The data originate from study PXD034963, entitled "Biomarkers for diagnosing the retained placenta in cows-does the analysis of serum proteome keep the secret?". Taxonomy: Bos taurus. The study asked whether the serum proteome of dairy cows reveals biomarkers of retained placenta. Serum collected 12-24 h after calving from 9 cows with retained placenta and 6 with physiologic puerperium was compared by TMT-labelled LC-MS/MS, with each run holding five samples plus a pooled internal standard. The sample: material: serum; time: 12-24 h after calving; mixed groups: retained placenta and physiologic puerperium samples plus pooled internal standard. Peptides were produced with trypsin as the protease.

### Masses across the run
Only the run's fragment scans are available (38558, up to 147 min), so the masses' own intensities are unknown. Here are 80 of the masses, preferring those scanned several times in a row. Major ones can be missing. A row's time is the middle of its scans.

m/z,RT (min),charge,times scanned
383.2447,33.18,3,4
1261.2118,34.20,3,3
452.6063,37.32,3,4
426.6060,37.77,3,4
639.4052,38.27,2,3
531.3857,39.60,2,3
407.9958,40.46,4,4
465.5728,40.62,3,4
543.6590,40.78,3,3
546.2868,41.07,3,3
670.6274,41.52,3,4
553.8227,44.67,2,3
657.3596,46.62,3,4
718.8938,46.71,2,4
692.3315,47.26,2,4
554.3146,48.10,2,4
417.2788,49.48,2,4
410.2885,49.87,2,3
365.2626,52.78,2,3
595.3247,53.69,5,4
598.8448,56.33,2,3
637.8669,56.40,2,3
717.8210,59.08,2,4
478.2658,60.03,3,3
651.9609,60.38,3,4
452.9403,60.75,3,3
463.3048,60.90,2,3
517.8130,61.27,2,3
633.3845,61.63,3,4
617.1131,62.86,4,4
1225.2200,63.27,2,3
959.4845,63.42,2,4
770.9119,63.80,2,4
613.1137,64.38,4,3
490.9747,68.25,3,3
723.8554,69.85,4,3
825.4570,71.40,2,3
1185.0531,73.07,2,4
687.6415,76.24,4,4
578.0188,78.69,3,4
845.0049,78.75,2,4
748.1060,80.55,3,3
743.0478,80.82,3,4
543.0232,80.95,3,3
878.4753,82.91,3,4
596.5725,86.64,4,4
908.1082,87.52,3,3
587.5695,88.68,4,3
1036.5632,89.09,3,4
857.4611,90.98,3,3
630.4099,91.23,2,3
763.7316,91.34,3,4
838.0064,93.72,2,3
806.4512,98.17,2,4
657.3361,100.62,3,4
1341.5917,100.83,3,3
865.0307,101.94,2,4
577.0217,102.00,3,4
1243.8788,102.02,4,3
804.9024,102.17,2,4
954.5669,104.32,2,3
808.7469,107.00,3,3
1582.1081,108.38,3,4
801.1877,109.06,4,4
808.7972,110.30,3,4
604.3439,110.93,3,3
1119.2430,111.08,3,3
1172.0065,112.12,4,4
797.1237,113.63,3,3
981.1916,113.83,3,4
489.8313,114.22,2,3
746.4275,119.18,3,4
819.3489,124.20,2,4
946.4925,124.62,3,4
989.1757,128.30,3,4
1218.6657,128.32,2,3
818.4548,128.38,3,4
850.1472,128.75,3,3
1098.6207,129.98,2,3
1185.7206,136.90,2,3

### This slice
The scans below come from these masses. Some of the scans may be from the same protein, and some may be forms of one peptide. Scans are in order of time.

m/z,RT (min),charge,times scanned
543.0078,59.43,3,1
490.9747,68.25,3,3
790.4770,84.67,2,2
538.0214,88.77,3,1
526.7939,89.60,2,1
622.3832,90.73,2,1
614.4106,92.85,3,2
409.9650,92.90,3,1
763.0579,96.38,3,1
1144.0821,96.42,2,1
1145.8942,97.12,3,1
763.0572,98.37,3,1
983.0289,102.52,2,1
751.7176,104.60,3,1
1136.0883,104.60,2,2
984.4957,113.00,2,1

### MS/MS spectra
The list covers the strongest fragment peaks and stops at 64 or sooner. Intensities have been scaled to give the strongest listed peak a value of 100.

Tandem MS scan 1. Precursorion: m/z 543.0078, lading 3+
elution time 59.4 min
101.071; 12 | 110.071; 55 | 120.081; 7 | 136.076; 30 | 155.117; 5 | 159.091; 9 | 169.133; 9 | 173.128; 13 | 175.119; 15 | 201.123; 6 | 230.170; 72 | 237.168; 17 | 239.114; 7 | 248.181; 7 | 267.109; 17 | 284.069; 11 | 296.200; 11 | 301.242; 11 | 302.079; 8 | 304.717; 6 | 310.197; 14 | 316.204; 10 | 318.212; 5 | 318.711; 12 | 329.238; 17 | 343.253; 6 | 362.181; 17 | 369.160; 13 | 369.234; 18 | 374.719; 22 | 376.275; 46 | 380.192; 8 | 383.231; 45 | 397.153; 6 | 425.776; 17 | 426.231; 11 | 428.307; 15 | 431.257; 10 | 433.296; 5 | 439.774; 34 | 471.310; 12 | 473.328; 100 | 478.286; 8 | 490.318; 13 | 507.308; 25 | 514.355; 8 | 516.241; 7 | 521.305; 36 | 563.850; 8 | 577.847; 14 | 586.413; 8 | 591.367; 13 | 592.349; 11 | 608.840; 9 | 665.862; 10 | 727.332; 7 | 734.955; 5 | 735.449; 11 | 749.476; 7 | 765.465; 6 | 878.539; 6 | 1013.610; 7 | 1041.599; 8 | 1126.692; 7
Best match: (+229.16)-RIHELYLPK(+229.16)
Confidence: 0.99
Source protein: Serpin A3-1 (SERPINA3-1, Q9TTE1) (or a close relative)
Explained peaks: 473.328 (y2) | 230.170 (cleaved tag) | 110.071 (immonium H) | 376.275 (y1) | 383.231 (b4²⁺) | 521.305 (b6²⁺) | 439.774 (b5²⁺) | 136.076 (immonium Y) | 374.719 (b4-NH3²⁺) | 267.109 (int(HE)) | 362.181 (int(IHE-H2O)) | 237.168 (y2²⁺) | 577.847 (b7²⁺) | 310.197 (b3-NH3²⁺) | 318.711 (b3²⁺) | 431.257 (b5-NH3²⁺) | 380.192 (int(IHE)) | 586.413 (y3) | 1041.599 (b6) | 749.476 (y4) | 239.114 (int(HE-CO)) | 1013.610 (a6) | 878.539 (b5)

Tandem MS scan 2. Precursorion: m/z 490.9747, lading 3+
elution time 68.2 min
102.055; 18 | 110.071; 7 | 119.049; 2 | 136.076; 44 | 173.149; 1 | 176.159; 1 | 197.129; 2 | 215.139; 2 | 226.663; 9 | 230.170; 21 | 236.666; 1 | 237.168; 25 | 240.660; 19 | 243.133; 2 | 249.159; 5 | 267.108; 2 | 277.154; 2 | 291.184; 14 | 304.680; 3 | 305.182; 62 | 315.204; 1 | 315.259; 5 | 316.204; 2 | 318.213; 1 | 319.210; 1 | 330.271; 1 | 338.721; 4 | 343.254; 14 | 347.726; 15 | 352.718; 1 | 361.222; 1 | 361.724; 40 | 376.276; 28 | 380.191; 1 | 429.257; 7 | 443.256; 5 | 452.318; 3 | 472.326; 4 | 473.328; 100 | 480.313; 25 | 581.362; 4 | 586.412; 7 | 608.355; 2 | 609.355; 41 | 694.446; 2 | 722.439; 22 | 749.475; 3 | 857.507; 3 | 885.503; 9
Against scan 1, the neutral mass is about 156.10 Da lighter. The peaks in common include that scan's y1, y2, y2²⁺, y3 and y4. Moved by the same mass, divided by the ion's charge: scan 1's b3²⁺ to 240.660 (b2²⁺ here), b4²⁺ to 305.182 (b3²⁺ here), b5 to 722.439 (b4 here), b5²⁺ to 361.724 (b4²⁺ here), b6 to 885.503 (b5 here).
Best match: (+229.16)-IHELYLPK(+229.16)
Confidence: 0.99
Source protein: Serpin A3-1 (SERPINA3-1, Q9TTE1) (or a close relative)
Explained peaks: 473.328 (y2) | 305.182 (b3²⁺) | 136.076 (immonium Y) | 609.355 (b3) | 361.724 (b4²⁺) | 376.276 (y1) | 237.168 (y2²⁺) | 480.313 (b2) | 722.439 (b4) | 230.170 (cleaved tag) | 240.660 (b2²⁺) | 102.055 (immonium E) | 343.254 (b1) | 885.503 (b5) | 110.071 (immonium H) | 586.412 (y3) | 249.159 (int(LY-CO)) | 315.259 (a1) | 443.256 (b5²⁺) | 581.362 (a3) | 749.475 (y4) | 857.507 (a5) | 452.318 (a2) | 694.446 (a4) | 215.139 (int(EL-CO)) | 243.133 (int(EL)) | 277.154 (int(LY)) | 267.108 (int(HE)) | 352.718 (b4-H2O²⁺) | 380.191 (int(HEL))

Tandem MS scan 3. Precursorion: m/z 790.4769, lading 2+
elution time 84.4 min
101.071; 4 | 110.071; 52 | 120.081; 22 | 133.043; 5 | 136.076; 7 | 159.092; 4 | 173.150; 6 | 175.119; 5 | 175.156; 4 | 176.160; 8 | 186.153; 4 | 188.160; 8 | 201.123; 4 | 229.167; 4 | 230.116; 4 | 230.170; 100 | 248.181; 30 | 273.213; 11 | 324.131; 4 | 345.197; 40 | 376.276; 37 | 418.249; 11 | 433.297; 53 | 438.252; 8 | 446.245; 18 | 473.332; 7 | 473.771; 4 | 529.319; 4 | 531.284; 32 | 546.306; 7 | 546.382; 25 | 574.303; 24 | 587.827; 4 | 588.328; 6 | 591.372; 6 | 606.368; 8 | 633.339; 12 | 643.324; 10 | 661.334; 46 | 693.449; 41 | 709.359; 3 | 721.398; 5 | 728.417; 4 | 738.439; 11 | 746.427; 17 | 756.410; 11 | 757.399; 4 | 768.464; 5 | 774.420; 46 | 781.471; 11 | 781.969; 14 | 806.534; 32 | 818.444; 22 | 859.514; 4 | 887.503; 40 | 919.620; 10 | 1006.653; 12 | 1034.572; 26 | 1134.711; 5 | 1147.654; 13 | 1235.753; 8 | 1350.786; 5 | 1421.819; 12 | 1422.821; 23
Best match: (+229.16)-DTQSIIFLGK(+229.16)
Confidence: 0.99
Source protein: Serpin A3-1 (SERPINA3-1, Q9TTE1) (or a close relative)
Explained peaks: 230.170 (cleaved tag) | 433.297 (y2) | 774.420 (b5) | 661.334 (b4) | 693.449 (y4) | 887.503 (b6) | 345.197 (b1) | 376.276 (y1) | 806.534 (y5) | 1034.572 (b7) | 546.382 (y3) | 574.303 (b3) | 120.081 (immonium F) | 446.245 (b2) | 746.427 (a5) | 781.969 (precursor-NH3²⁺) | 1147.654 (b8) | 1006.653 (y7) | 633.339 (a4) | 756.410 (b5-H2O) | 781.471 (precursor-H2O²⁺) | 418.249 (a2) | 643.324 (b4-H2O) | 919.620 (y6) | 1235.753 (y9) | 546.306 (a3) | 1134.711 (y8) | 230.116 (int(TQ)) | 201.123 (int(SI)) | 859.514 (a6) | 101.071 (immonium Q) | 757.399 (b5-NH3)
Probably co-isolated: (+229.16)-LFTFHADIC(+57.02)TLPDTEK(+229.16) [z=3] - 591.372 (b3) | 606.368 (y3) | 721.398 (y4) | 738.439 (b4) | 818.444 (y5)

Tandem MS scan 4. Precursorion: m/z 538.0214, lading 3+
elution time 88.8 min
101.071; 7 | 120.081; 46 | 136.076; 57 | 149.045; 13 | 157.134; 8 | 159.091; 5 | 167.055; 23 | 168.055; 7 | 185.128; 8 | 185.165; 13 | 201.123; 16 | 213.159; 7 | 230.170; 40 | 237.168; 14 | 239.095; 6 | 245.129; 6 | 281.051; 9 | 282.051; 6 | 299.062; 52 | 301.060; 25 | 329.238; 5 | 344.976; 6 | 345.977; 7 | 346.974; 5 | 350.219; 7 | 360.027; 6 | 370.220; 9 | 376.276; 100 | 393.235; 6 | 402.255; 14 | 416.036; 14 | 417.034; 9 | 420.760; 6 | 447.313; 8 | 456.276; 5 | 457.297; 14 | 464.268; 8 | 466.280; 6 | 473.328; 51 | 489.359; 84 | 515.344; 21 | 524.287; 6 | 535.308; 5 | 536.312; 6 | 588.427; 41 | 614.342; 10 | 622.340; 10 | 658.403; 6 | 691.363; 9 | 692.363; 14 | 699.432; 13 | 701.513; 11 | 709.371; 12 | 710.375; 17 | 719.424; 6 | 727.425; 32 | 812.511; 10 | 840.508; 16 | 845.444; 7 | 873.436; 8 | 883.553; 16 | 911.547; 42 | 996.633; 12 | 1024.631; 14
Best match: VNRPFLIAIVLK(+229.16)
Confidence: 0.99
Source protein: Serpin A3-1 (SERPINA3-1, Q9TTE1)
Explained peaks: 376.276 (y1) | 489.359 (y2) | 120.081 (immonium F) | 911.547 (b8) | 588.427 (y3) | 230.170 (cleaved tag) | 727.425 (b6) | 883.553 (a8) | 840.508 (b7) | 1024.631 (b9) | 699.432 (a6) | 996.633 (a9) | 701.513 (y4) | 614.342 (b5) | 812.511 (a7) | 370.220 (b3) | 420.760 (b7²⁺) | 456.276 (b8²⁺)

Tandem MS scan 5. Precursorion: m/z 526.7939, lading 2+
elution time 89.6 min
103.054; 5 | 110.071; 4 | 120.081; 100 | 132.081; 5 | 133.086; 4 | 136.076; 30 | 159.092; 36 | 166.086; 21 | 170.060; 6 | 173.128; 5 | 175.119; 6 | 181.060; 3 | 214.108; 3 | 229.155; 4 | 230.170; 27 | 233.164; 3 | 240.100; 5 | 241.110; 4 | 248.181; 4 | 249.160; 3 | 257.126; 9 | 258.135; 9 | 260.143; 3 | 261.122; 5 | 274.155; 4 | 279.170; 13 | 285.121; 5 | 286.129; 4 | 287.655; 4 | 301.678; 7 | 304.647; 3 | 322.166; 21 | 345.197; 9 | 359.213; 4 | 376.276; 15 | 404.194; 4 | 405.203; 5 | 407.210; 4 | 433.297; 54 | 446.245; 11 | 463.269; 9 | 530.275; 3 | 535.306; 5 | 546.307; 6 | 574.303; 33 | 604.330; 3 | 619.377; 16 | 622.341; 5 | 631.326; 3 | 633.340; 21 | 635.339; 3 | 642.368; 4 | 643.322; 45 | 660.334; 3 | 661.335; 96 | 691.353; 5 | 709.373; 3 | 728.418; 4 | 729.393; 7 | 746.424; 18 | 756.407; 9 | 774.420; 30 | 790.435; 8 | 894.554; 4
Relative to scan 3, the neutral mass is about 527.37 Da lighter. Shared peaks include that scan's b1, b2, b3, b4 and b5. Moved by the same mass: that scan's y4 to 166.086 (y1 here), y5 to 279.170 (y2 here).
Best match: (+229.16)-DTQSIIF
Confidence: 0.98
Source protein: Serpin A3-1 (SERPINA3-1, Q9TTE1) (or a close relative)
Explained peaks: 120.081 (immonium F) | 661.335 (b4) | 643.322 (b4-H2O) | 574.303 (b3) | 774.420 (b5) | 230.170 (cleaved tag) | 166.086 (y1) | 633.340 (a4) | 746.424 (a5) | 279.170 (y2) | 446.245 (b2) | 756.407 (b5-H2O) | 345.197 (b1) | 546.307 (a3)

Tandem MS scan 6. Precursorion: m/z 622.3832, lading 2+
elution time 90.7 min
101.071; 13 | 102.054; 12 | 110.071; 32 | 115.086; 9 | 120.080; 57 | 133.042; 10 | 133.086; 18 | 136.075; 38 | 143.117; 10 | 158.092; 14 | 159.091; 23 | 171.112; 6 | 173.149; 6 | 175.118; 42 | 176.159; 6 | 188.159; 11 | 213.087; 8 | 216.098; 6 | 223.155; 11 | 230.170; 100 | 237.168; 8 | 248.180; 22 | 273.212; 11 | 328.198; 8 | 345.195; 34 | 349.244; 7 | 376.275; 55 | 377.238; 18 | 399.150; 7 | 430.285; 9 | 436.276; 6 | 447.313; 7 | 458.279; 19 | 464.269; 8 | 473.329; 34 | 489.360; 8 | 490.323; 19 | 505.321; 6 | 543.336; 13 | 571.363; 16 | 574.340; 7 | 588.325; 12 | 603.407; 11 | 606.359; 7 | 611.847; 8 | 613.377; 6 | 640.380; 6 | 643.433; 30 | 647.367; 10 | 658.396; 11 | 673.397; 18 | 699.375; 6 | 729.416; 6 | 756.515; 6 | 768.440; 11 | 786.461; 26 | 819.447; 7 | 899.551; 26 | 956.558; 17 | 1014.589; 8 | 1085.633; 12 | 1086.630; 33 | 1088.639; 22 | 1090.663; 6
Best match: (+229.16)-DILSQLGIR
Confidence: 0.99
Source protein: Serpin A3-1 (SERPINA3-1, Q9TTE1) (or a close relative)
Explained peaks: 230.170 (cleaved tag) | 175.118 (y1) | 345.195 (b1) | 786.461 (b5) | 458.279 (b2) | 673.397 (y6) | 956.558 (b7) | 571.363 (b3) | 158.092 (y1-NH3) | 101.071 (immonium Q) | 658.396 (b4) | 768.440 (b5-H2O) | 430.285 (a2) | 328.198 (y3-NH3) | 640.380 (b4-H2O) | 613.377 (precursor-H2O²⁺)

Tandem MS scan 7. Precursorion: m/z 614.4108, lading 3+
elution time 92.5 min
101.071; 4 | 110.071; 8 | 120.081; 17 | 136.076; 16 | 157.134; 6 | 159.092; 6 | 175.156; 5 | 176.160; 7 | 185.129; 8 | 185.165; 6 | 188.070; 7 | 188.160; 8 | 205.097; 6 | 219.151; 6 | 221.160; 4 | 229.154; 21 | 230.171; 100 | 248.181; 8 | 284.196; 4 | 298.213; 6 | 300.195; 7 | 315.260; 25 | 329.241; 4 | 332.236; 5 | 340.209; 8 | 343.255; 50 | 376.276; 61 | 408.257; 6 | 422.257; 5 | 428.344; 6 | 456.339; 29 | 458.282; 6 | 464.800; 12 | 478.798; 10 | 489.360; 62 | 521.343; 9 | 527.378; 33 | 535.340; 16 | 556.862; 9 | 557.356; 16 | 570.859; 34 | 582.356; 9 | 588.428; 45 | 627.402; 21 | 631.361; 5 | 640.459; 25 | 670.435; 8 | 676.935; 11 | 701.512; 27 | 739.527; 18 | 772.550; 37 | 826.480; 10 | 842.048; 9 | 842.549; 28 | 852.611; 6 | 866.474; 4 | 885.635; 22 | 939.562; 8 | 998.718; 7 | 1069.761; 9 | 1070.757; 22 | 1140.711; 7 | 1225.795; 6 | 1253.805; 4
Relative to scan 4, this peptide measures about 229.17 Da heavier. The peaks in common include that scan's y1, y2, y3 and y4. Shifted by that mass, divided by the ion's charge: scan 4's b7²⁺ to 535.340, b8 to 1140.711, b8²⁺ to 570.859, b9 to 1253.805.
Best match: (+229.16)-VNRPFLIAIVLK(+229.16)
Confidence: 0.99
Source protein: Serpin A3-1 (SERPINA3-1, Q9TTE1)
Explained peaks: 230.171 (cleaved tag) | 489.360 (y2) | 376.276 (y1) | 588.428 (y3) | 772.550 (y5) | 570.859 (b8²⁺) | 701.512 (y4) | 885.635 (y6) | 627.402 (b9²⁺) | 120.081 (immonium F) | 535.340 (b7²⁺) | 676.935 (b10²⁺) | 478.798 (b6²⁺) | 826.480 (b5-NH3) | 582.356 (b3-NH3) | 939.562 (b6-NH3) | 340.209 (b4-NH3²⁺) | 185.129 (int(IA)) | 998.718 (y7) | 1140.711 (b8) | 300.195 (b3²⁺) | 298.213 (int(LIA)) | 1225.795 (a9) | 157.134 (int(IA-CO)) | 422.257 (b5²⁺) | 329.241 (b1) | 1253.805 (b9) | 284.196 (int(AIV))

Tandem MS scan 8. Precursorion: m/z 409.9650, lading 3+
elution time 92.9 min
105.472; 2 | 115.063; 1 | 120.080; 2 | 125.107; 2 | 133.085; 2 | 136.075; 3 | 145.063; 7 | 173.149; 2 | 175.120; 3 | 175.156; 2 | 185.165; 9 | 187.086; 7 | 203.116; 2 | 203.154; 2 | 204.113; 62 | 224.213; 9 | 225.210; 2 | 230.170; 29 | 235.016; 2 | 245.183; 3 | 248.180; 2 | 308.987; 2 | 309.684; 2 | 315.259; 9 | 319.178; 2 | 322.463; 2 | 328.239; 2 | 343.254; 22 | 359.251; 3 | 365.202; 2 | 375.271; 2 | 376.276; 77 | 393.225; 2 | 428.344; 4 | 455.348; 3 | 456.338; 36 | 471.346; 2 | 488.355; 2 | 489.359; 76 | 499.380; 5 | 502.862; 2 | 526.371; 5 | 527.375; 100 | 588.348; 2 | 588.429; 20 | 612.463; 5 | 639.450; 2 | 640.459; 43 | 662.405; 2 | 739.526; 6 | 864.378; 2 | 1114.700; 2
Compared with scan 4, this peptide measures about 384.17 Da lighter. Shared peaks include scan 4's y1, y2 and y3. Shifted by that mass: that scan's b6 to 343.254 (b1 here), b7 to 456.338 (b2 here), b8 to 527.375 (b3 here), b9 to 640.459 (b4 here).
Best match: (+229.16)-LIAIVLK(+229.16)
Confidence: 0.99
Source protein: Serpin A3-1 (SERPINA3-1, Q9TTE1) (or a close relative)
Explained peaks: 527.375 (b3) | 376.276 (y1) | 489.359 (y2) | 640.459 (b4) | 456.338 (b2) | 230.170 (cleaved tag) | 343.254 (b1) | 588.429 (y3) | 315.259 (a1) | 739.526 (b5) | 499.380 (a3) | 612.463 (a4) | 428.344 (a2) | 245.183 (y2²⁺) | 359.251 (y1-NH3) | 471.346 (y2-H2O)

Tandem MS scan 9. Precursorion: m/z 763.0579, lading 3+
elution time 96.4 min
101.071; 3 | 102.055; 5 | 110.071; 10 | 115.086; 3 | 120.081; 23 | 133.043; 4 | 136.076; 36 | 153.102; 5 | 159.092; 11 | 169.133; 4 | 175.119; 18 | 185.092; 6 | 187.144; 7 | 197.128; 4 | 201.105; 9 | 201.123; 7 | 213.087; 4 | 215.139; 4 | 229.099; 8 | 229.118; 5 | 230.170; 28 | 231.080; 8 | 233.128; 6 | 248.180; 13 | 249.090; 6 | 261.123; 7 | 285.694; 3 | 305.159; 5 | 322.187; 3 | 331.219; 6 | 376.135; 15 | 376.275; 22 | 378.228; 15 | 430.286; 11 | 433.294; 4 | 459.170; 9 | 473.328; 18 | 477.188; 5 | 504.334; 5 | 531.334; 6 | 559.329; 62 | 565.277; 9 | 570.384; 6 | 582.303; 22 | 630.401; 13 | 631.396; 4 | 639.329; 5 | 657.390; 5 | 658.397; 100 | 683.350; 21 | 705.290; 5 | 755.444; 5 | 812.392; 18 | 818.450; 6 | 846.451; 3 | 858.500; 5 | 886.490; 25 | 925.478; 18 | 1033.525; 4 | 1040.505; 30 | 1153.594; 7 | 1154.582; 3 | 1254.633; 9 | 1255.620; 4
Best match: (+229.16)-TVEVPMM(+15.99)TLDLETPYFR
Confidence: 0.95
Source protein: Serpin A3-1 (SERPINA3-1, Q9TTE1) (or a close relative)
Explained peaks: 658.397 (b4) | 559.329 (b3) | 136.076 (immonium Y) | 1040.505 (y8) | 230.170 (cleaved tag) | 886.490 (b6) | 120.081 (immonium F) | 582.303 (y4) | 683.350 (y5) | 175.119 (y1) | 812.392 (y6) | 925.478 (y7) | 376.135 (int(PMM(+15.99))) | 630.401 (a4) | 430.286 (b2) | 565.277 (y4-NH3) | 1254.633 (y10) | 201.105 (int(PM-CO)) | 229.099 (int(PM)) | 231.080 (int(M(+15.99)T-H2O)) | 187.144 (int(TL-CO)) | 201.123 (int(VE-CO)) | 261.123 (int(PY)) | 1153.594 (y9) | 531.334 (a3) | 249.090 (int(M(+15.99)T)) | 331.219 (b1) | 233.128 (int(PY-CO)) | 102.055 (immonium E) | 229.118 (int(VE)) | 755.444 (b5) | 705.290 (int(PMM(+15.99)TLD)) | 858.500 (a6) | 305.159 (y2-NH3) | 169.133 (int(VP-CO)) | 197.128 (int(VP)) | 215.139 (int(TL)) | 1033.525 (b7) | 322.187 (y2)

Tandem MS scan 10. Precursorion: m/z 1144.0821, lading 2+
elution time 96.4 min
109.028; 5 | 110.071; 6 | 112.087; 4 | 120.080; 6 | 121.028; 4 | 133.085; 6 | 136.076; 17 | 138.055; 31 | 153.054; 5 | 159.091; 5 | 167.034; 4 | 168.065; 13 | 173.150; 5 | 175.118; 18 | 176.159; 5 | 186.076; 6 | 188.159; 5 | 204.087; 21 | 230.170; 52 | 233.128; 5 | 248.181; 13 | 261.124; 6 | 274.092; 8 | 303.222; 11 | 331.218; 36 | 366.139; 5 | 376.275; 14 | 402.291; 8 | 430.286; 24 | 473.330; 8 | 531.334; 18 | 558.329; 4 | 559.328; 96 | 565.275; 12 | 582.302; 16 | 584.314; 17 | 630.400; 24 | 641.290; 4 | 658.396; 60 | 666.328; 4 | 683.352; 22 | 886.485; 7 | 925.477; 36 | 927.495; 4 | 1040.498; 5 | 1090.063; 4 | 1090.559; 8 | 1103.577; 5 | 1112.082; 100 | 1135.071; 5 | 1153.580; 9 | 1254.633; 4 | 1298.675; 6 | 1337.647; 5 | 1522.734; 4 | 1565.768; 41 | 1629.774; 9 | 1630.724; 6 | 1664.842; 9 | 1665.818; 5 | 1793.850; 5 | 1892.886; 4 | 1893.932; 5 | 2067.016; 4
Same neutral mass as scan 9, at another charge and at about the same time. Shared peaks include scan 9's b6, y1, y4, y5, y7, y8, y9 and y10.
Best match: (+229.16)-TVEVPMM(+15.99)TLDLETPYFR
Confidence: 0.90
Could also be: (+229.16)-TVEVPM(+15.99)MTLDLETPYFR - 0.05
Source protein: Serpin A3-1 (SERPINA3-1, Q9TTE1) (or a close relative)
Explained peaks (top candidate): 1112.082 (precursor-CH4SO²⁺) | 559.328 (b3) | 658.396 (b4) | 230.170 (cleaved tag) | 1565.768 (y13-CH4SO) | 331.218 (b1) | 925.477 (y7) | 630.400 (a4) | 430.286 (b2) | 683.352 (y5) | 175.118 (y1) | 531.334 (a3) | 136.076 (immonium Y) | 582.302 (y4) | 565.275 (y4-NH3) | 303.222 (a1) | 1153.580 (y9) | 1629.774 (y13) | 1664.842 (y14-CH4SO) | 402.291 (a2) | 886.485 (b6) | 261.124 (int(PY)) | 120.080 (immonium F) | 1040.498 (y8) | 233.128 (int(PY-CO)) | 1135.071 (precursor-H2O²⁺) | 1254.633 (y10) | 666.328 (y5-NH3) | 112.087 (immonium R-NH3)

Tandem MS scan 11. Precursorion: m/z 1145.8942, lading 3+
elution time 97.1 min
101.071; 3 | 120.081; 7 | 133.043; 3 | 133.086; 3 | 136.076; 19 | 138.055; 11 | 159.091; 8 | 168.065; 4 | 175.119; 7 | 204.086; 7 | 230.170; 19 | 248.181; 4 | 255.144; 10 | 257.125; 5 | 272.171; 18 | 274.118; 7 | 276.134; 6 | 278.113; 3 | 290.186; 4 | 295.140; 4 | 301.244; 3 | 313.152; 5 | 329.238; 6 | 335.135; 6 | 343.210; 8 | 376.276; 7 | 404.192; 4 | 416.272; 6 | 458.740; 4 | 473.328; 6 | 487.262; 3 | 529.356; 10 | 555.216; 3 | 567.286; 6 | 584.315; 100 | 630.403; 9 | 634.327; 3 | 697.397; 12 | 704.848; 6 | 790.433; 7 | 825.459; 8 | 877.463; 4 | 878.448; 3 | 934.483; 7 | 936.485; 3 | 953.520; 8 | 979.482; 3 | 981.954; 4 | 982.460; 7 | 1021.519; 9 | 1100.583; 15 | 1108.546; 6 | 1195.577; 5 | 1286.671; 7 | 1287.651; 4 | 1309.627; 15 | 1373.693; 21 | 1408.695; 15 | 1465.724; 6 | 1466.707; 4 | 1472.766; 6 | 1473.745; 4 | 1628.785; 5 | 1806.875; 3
Best match: (+229.16)-VSITC(+57.02)SGSSSNVGYGNYVSWFQQIPGSAPR picked at isotope +1
Confidence: 0.90
Explained peaks: 584.315 (y6) | 1373.693 (y12) | 136.076 (immonium Y) | 230.170 (cleaved tag) | 272.171 (y2) | 1408.695 (b12) | 1309.627 (b11) | 1100.583 (y10) | 697.397 (y7) | 529.356 (b3) | 255.144 (y2-NH3) | 630.403 (b4) | 1021.519 (b8) | 953.520 (y9) | 159.091 (immonium W) | 343.210 (y3) | 825.459 (y8) | 934.483 (b7) | 120.081 (immonium F) | 1286.671 (y11) | 175.119 (y1) | 790.433 (b5) | 274.118 (int(SW)) | 1472.766 (y13) | 335.135 (int(YGN)) | 276.134 (int(FQ)) | 416.272 (b2) | 1465.724 (b13) | 567.286 (y6-NH3) | 329.238 (b1) | 1108.546 (b9) | 257.125 (int(QQ)) | 1195.577 (b10) | 1628.785 (b14) | 313.152 (int(PGSA)) | 877.463 (b6) | 404.192 (int(FQQ)) | 487.262 (y5) | 936.485 (y9-NH3) | 1806.875 (y16) | 101.071 (immonium Q) | 278.113 (int(NY)) | 301.244 (a1) | 133.043 (immonium C(cam))

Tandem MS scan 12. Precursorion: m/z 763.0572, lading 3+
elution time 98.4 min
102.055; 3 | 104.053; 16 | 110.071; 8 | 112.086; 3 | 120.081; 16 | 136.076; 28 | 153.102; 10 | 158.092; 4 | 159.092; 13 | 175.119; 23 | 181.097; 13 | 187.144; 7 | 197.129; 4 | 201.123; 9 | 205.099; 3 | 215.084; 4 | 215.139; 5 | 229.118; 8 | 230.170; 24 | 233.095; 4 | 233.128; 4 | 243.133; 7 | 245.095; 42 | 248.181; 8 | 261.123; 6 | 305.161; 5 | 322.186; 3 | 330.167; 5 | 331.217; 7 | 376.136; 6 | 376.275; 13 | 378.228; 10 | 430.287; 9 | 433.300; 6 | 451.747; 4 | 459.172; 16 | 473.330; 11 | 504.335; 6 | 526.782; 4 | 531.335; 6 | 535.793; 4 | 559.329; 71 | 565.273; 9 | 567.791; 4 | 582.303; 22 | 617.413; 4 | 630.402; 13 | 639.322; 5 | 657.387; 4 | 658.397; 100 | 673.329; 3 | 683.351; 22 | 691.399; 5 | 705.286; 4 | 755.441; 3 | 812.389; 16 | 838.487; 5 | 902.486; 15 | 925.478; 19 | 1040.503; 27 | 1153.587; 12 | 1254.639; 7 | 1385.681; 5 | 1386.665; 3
Same neutral mass as scan 10, in a different charge state, but 2 min later. A modification may sit on another residue here, which would move the fragments between the two sites. Shared peaks include scan 10's b4, y1, y4, y5, y7, y8, y9 and y10.
Best match: (+229.16)-TVEVPM(+15.99)MTLDLETPYFR
Confidence: 0.99
Source protein: Serpin A3-1 (SERPINA3-1, Q9TTE1) (or a close relative)
Explained peaks: 658.397 (b4) | 559.329 (b3) | 245.095 (int(PM(+15.99))) | 136.076 (immonium Y) | 1040.503 (y8) | 230.170 (cleaved tag) | 175.119 (y1) | 683.351 (y5) | 582.303 (y4) | 925.478 (y7) | 812.389 (y6) | 104.053 (immonium M) | 120.081 (immonium F) | 902.486 (b6) | 630.402 (a4) | 1153.587 (y9) | 565.273 (y4-NH3) | 430.287 (b2) | 201.123 (int(VE-CO)) | 229.118 (int(VE)) | 187.144 (int(TL-CO)) | 243.133 (int(LE)) | 1254.639 (y10) | 331.217 (b1) | 531.335 (a3) | 261.123 (int(PY)) | 376.136 (int(PM(+15.99)M)) | 1385.681 (y11) | 838.487 (b6-CH4SO) | 215.139 (int(TL)) | 305.161 (y2-NH3) | 330.167 (int(TLD)) | 158.092 (y1-NH3) | 233.128 (int(PY-CO)) | 233.095 (int(MT)) | 197.129 (int(VP)) | 215.084 (int(MT-H2O)) | 102.055 (immonium E) | 322.186 (y2) | 112.086 (immonium R-NH3) | 205.099 (int(MT-CO))

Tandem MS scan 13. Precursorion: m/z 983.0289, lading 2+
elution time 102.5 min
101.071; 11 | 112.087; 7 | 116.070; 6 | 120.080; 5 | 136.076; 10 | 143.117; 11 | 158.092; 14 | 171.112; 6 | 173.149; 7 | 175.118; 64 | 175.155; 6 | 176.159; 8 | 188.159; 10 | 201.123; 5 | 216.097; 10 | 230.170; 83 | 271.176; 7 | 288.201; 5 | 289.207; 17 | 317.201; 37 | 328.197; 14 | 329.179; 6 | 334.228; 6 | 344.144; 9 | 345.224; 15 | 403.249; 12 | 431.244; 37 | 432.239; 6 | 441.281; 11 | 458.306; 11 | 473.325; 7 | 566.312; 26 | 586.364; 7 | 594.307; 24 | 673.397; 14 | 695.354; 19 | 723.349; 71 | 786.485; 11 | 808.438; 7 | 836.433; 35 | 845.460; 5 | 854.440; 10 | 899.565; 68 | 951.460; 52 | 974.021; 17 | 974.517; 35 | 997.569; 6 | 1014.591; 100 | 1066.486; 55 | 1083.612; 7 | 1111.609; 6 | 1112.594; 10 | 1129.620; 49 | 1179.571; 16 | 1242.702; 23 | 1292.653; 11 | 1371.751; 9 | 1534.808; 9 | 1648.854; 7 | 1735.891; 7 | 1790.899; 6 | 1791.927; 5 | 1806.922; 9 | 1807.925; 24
Relative to scan 6, this peptide measures about 721.29 Da heavier. Recurring here: that scan's y1 and y6. Shifted by that mass: scan 6's b1 to 1066.486 (b7 here), b2 to 1179.571 (b8 here), b3 to 1292.653 (b9 here).
Best match: (+229.16)-SNYELN(+0.98)DILSQLGIR
Confidence: 0.99
Source protein: Serpin A3-1 (SERPINA3-1, Q9TTE1) (or a close relative)
Explained peaks: 1014.591 (y9) | 230.170 (cleaved tag) | 723.349 (b4) | 899.565 (y8) | 175.118 (y1) | 1066.486 (b7) | 951.460 (b6) | 1129.620 (y10) | 431.244 (b2) | 317.201 (b1) | 974.517 (precursor-NH3²⁺) | 836.433 (b5) | 566.312 (a3) | 594.307 (b3) | 1242.702 (y11) | 695.354 (a4) | 289.207 (a1) | 974.021 (precursor-H2O²⁺) | 1179.571 (b8) | 345.224 (y3) | 673.397 (y6) | 328.197 (y3-NH3) | 158.092 (y1-NH3) | 403.249 (a2) | 441.281 (y4-NH3) | 101.071 (immonium Q) | 786.485 (y7) | 458.306 (y4) | 1292.653 (b9) | 143.117 (int(LG-CO)) | 136.076 (immonium Y) | 216.097 (int(SQ)) | 1112.594 (y10-NH3) | 344.144 (int(LN(+0.98)D)) | 1371.751 (y12) | 1534.808 (y13) | 808.438 (a5) | 586.364 (y5) | 271.176 (y2-NH3) | 1648.854 (y14) | 112.087 (immonium R-NH3) | 329.179 (int(LSQ)) | 997.569 (y9-NH3) | 1111.609 (y10-H2O) | 171.112 (int(LG)) | 201.123 (int(LS)) | 288.201 (y2)

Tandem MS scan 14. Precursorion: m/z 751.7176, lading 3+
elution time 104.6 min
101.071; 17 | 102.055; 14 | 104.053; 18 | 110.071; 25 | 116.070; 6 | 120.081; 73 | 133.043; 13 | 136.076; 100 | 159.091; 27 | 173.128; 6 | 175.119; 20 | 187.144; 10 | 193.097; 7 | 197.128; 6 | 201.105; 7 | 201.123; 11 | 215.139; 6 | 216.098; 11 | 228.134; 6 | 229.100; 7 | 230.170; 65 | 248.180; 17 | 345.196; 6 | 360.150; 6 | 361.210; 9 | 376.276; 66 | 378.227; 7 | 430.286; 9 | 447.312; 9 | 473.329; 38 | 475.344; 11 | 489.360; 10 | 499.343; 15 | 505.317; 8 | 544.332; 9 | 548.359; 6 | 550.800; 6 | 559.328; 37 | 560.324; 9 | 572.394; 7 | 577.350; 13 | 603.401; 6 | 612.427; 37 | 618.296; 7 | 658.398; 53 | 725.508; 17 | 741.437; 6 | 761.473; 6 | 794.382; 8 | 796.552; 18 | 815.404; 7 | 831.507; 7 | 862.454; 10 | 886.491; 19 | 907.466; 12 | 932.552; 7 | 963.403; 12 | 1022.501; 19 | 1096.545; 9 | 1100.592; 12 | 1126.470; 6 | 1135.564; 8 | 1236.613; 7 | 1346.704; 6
Compared with scan 10, this peptide measures about 34.02 Da lighter. The peaks in common include that scan's b2, b3, b4, b6 and y1.
Best match: (+229.16)-TVEVPMMTLDLET(-18.01)PYFR
Confidence: 0.55
Could also be: (+229.16)-TVEVPMMTLDLE(-18.01)TPYFR - 0.30
Source protein: Serpin A3-1 (SERPINA3-1, Q9TTE1) (or a close relative)
Explained peaks (top candidate): 136.076 (immonium Y) | 120.081 (immonium F) | 230.170 (cleaved tag) | 658.398 (b4) | 559.328 (b3) | 175.119 (y1) | 886.491 (b6) | 1022.501 (y8) | 104.053 (immonium M) | 102.055 (immonium E) | 907.466 (y7) | 430.286 (b2) | 794.382 (y6) | 1236.613 (y10) | 1346.704 (b10)

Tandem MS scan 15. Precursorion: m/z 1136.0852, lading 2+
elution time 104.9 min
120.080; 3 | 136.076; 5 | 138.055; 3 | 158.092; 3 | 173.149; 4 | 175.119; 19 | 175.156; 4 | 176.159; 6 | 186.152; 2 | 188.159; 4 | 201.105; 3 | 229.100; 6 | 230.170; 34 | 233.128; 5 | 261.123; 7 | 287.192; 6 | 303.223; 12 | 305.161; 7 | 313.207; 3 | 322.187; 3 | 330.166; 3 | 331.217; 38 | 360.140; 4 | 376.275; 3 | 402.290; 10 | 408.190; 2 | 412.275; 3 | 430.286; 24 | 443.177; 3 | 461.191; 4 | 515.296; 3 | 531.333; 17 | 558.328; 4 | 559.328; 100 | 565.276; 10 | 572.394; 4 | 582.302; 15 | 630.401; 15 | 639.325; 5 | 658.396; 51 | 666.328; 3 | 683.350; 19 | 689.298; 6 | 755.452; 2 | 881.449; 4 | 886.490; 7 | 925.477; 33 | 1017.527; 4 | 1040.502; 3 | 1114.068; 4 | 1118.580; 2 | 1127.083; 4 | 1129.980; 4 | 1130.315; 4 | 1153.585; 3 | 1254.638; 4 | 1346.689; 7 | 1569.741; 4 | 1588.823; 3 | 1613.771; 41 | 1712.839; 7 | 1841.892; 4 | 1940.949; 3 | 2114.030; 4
Relative to scan 10, this peptide measures about 15.99 Da lighter. The peaks in common include that scan's b6, y1, y4, y5, y7, y8, y9 and y10. Moved by the same mass: that scan's y13 to 1613.771.
Best match: (+229.16)-TVEVPMMTLDLETPYFR
Confidence: 0.99
Source protein: Serpin A3-1 (SERPINA3-1, Q9TTE1) (or a close relative)
Explained peaks: 559.328 (b3) | 658.396 (b4) | 1613.771 (y13) | 331.217 (b1) | 230.170 (cleaved tag) | 925.477 (y7) | 430.286 (b2) | 683.350 (y5) | 175.119 (y1) | 531.333 (a3) | 630.401 (a4) | 582.302 (y4) | 303.223 (a1) | 565.276 (y4-NH3) | 402.290 (a2) | 1346.689 (b10) | 1712.839 (y14) | 886.490 (b6) | 305.161 (y2-NH3) | 261.123 (int(PY)) | 689.298 (int(PMMTLD)) | 229.100 (int(PM)) | 136.076 (immonium Y) | 233.128 (int(PY-CO)) | 1841.892 (y15) | 1017.527 (b7) | 461.191 (int(PMMT)) | 360.140 (int(PMM)) | 1127.083 (precursor-H2O²⁺) | 1254.638 (y10) | 1040.502 (y8) | 201.105 (int(PM-CO)) | 412.275 (b2-H2O) | 120.080 (immonium F) | 322.187 (y2) | 1940.949 (y16) | 158.092 (y1-NH3) | 1588.823 (b12) | 330.166 (int(TLD)) | 1153.585 (y9) | 666.328 (y5-NH3) | 1118.580 (b8) | 408.190 (int(PYF)) | 755.452 (b5)

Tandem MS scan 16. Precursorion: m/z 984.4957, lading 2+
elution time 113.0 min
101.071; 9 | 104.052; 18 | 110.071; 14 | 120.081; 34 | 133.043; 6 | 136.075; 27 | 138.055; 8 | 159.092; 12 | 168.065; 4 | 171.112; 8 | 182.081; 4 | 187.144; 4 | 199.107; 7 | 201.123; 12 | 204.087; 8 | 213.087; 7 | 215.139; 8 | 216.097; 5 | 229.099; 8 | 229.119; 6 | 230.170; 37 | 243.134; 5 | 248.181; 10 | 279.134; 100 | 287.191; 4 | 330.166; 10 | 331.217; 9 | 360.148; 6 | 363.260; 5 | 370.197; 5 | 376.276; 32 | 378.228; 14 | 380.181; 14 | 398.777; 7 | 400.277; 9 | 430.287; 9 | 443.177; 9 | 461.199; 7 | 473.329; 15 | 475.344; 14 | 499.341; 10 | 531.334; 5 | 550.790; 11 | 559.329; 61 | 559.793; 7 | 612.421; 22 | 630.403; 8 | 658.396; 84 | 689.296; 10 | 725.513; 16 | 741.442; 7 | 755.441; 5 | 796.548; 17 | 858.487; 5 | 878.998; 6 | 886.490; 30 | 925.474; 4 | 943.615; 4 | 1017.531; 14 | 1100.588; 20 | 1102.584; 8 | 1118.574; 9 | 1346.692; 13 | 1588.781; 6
Compared with scan 15, the neutral mass is about 303.18 Da lighter. The peaks in common include scan 15's b1, b2, b3, b4, b6, b7, b8 and b10. Shifted by that mass: that scan's y5 to 380.181 (y3 here).
Best match: (+229.16)-TVEVPMMTLDLETPY
Confidence: 0.99
Source protein: Serpin A3-1 (SERPINA3-1, Q9TTE1) (or a close relative)
Explained peaks: 279.134 (y2) | 658.396 (b4) | 559.329 (b3) | 230.170 (cleaved tag) | 886.490 (b6) | 136.075 (immonium Y) | 104.052 (immonium M) | 1017.531 (b7) | 380.181 (y3) | 1346.692 (b10) | 201.123 (int(VE-CO)) | 330.166 (int(TLD)) | 689.296 (int(PMMTLD)) | 430.287 (b2) | 331.217 (b1) | 1118.574 (b8) | 630.403 (a4) | 215.139 (int(TL)) | 171.112 (int(TP-CO)) | 229.099 (int(PM)) | 199.107 (int(TP)) | 229.119 (int(VE)) | 531.334 (a3) | 243.134 (int(LE)) | 182.081 (y1) | 187.144 (int(TL-CO))

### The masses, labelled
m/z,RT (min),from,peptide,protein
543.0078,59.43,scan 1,(+229.16)-RIHELYLPK(+229.16),SERPINA3-1 (or a close relative)
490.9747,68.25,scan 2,(+229.16)-IHELYLPK(+229.16),SERPINA3-1 (or a close relative)
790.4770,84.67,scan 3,(+229.16)-DTQSIIFLGK(+229.16),SERPINA3-1 (or a close relative)
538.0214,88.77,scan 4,VNRPFLIAIVLK(+229.16),SERPINA3-1
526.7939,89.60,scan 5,(+229.16)-DTQSIIF,SERPINA3-1 (or a close relative)
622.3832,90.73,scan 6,(+229.16)-DILSQLGIR,SERPINA3-1 (or a close relative)
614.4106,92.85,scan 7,(+229.16)-VNRPFLIAIVLK(+229.16),SERPINA3-1
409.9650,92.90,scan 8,(+229.16)-LIAIVLK(+229.16),SERPINA3-1 (or a close relative)
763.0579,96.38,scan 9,(+229.16)-TVEVPMM(+15.99)TLDLETPYFR,SERPINA3-1 (or a close relative)
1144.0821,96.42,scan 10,(+229.16)-TVEVPMM(+15.99)TLDLETPYFR (site uncertain),SERPINA3-1 (or a close relative)
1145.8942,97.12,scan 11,(+229.16)-VSITC(+57.02)SGSSSNVGYGNYVSWFQQIPGSAPR picked at isotope +1,-
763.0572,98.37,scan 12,(+229.16)-TVEVPM(+15.99)MTLDLETPYFR,SERPINA3-1 (or a close relative)
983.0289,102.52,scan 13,(+229.16)-SNYELN(+0.98)DILSQLGIR,SERPINA3-1 (or a close relative)
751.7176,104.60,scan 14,(+229.16)-TVEVPMMTLDLET(-18.01)PYFR (site uncertain),SERPINA3-1 (or a close relative)
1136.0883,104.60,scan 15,(+229.16)-TVEVPMMTLDLETPYFR,SERPINA3-1 (or a close relative)
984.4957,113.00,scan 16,(+229.16)-TVEVPMMTLDLETPY,SERPINA3-1 (or a close relative)

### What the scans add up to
- Scans 1, 2, 3, 4, 5, 6, 7, 8, 9, 10, 12, 13, 14, 15 and 16: 10 peptides of Serpin A3-1 (SERPINA3-1, Q9TTE1). These scans cover residues 232-248, 300-308, 313-327 and 383-404 of its 411 residues. 9 of the peptides could also come from a close relative.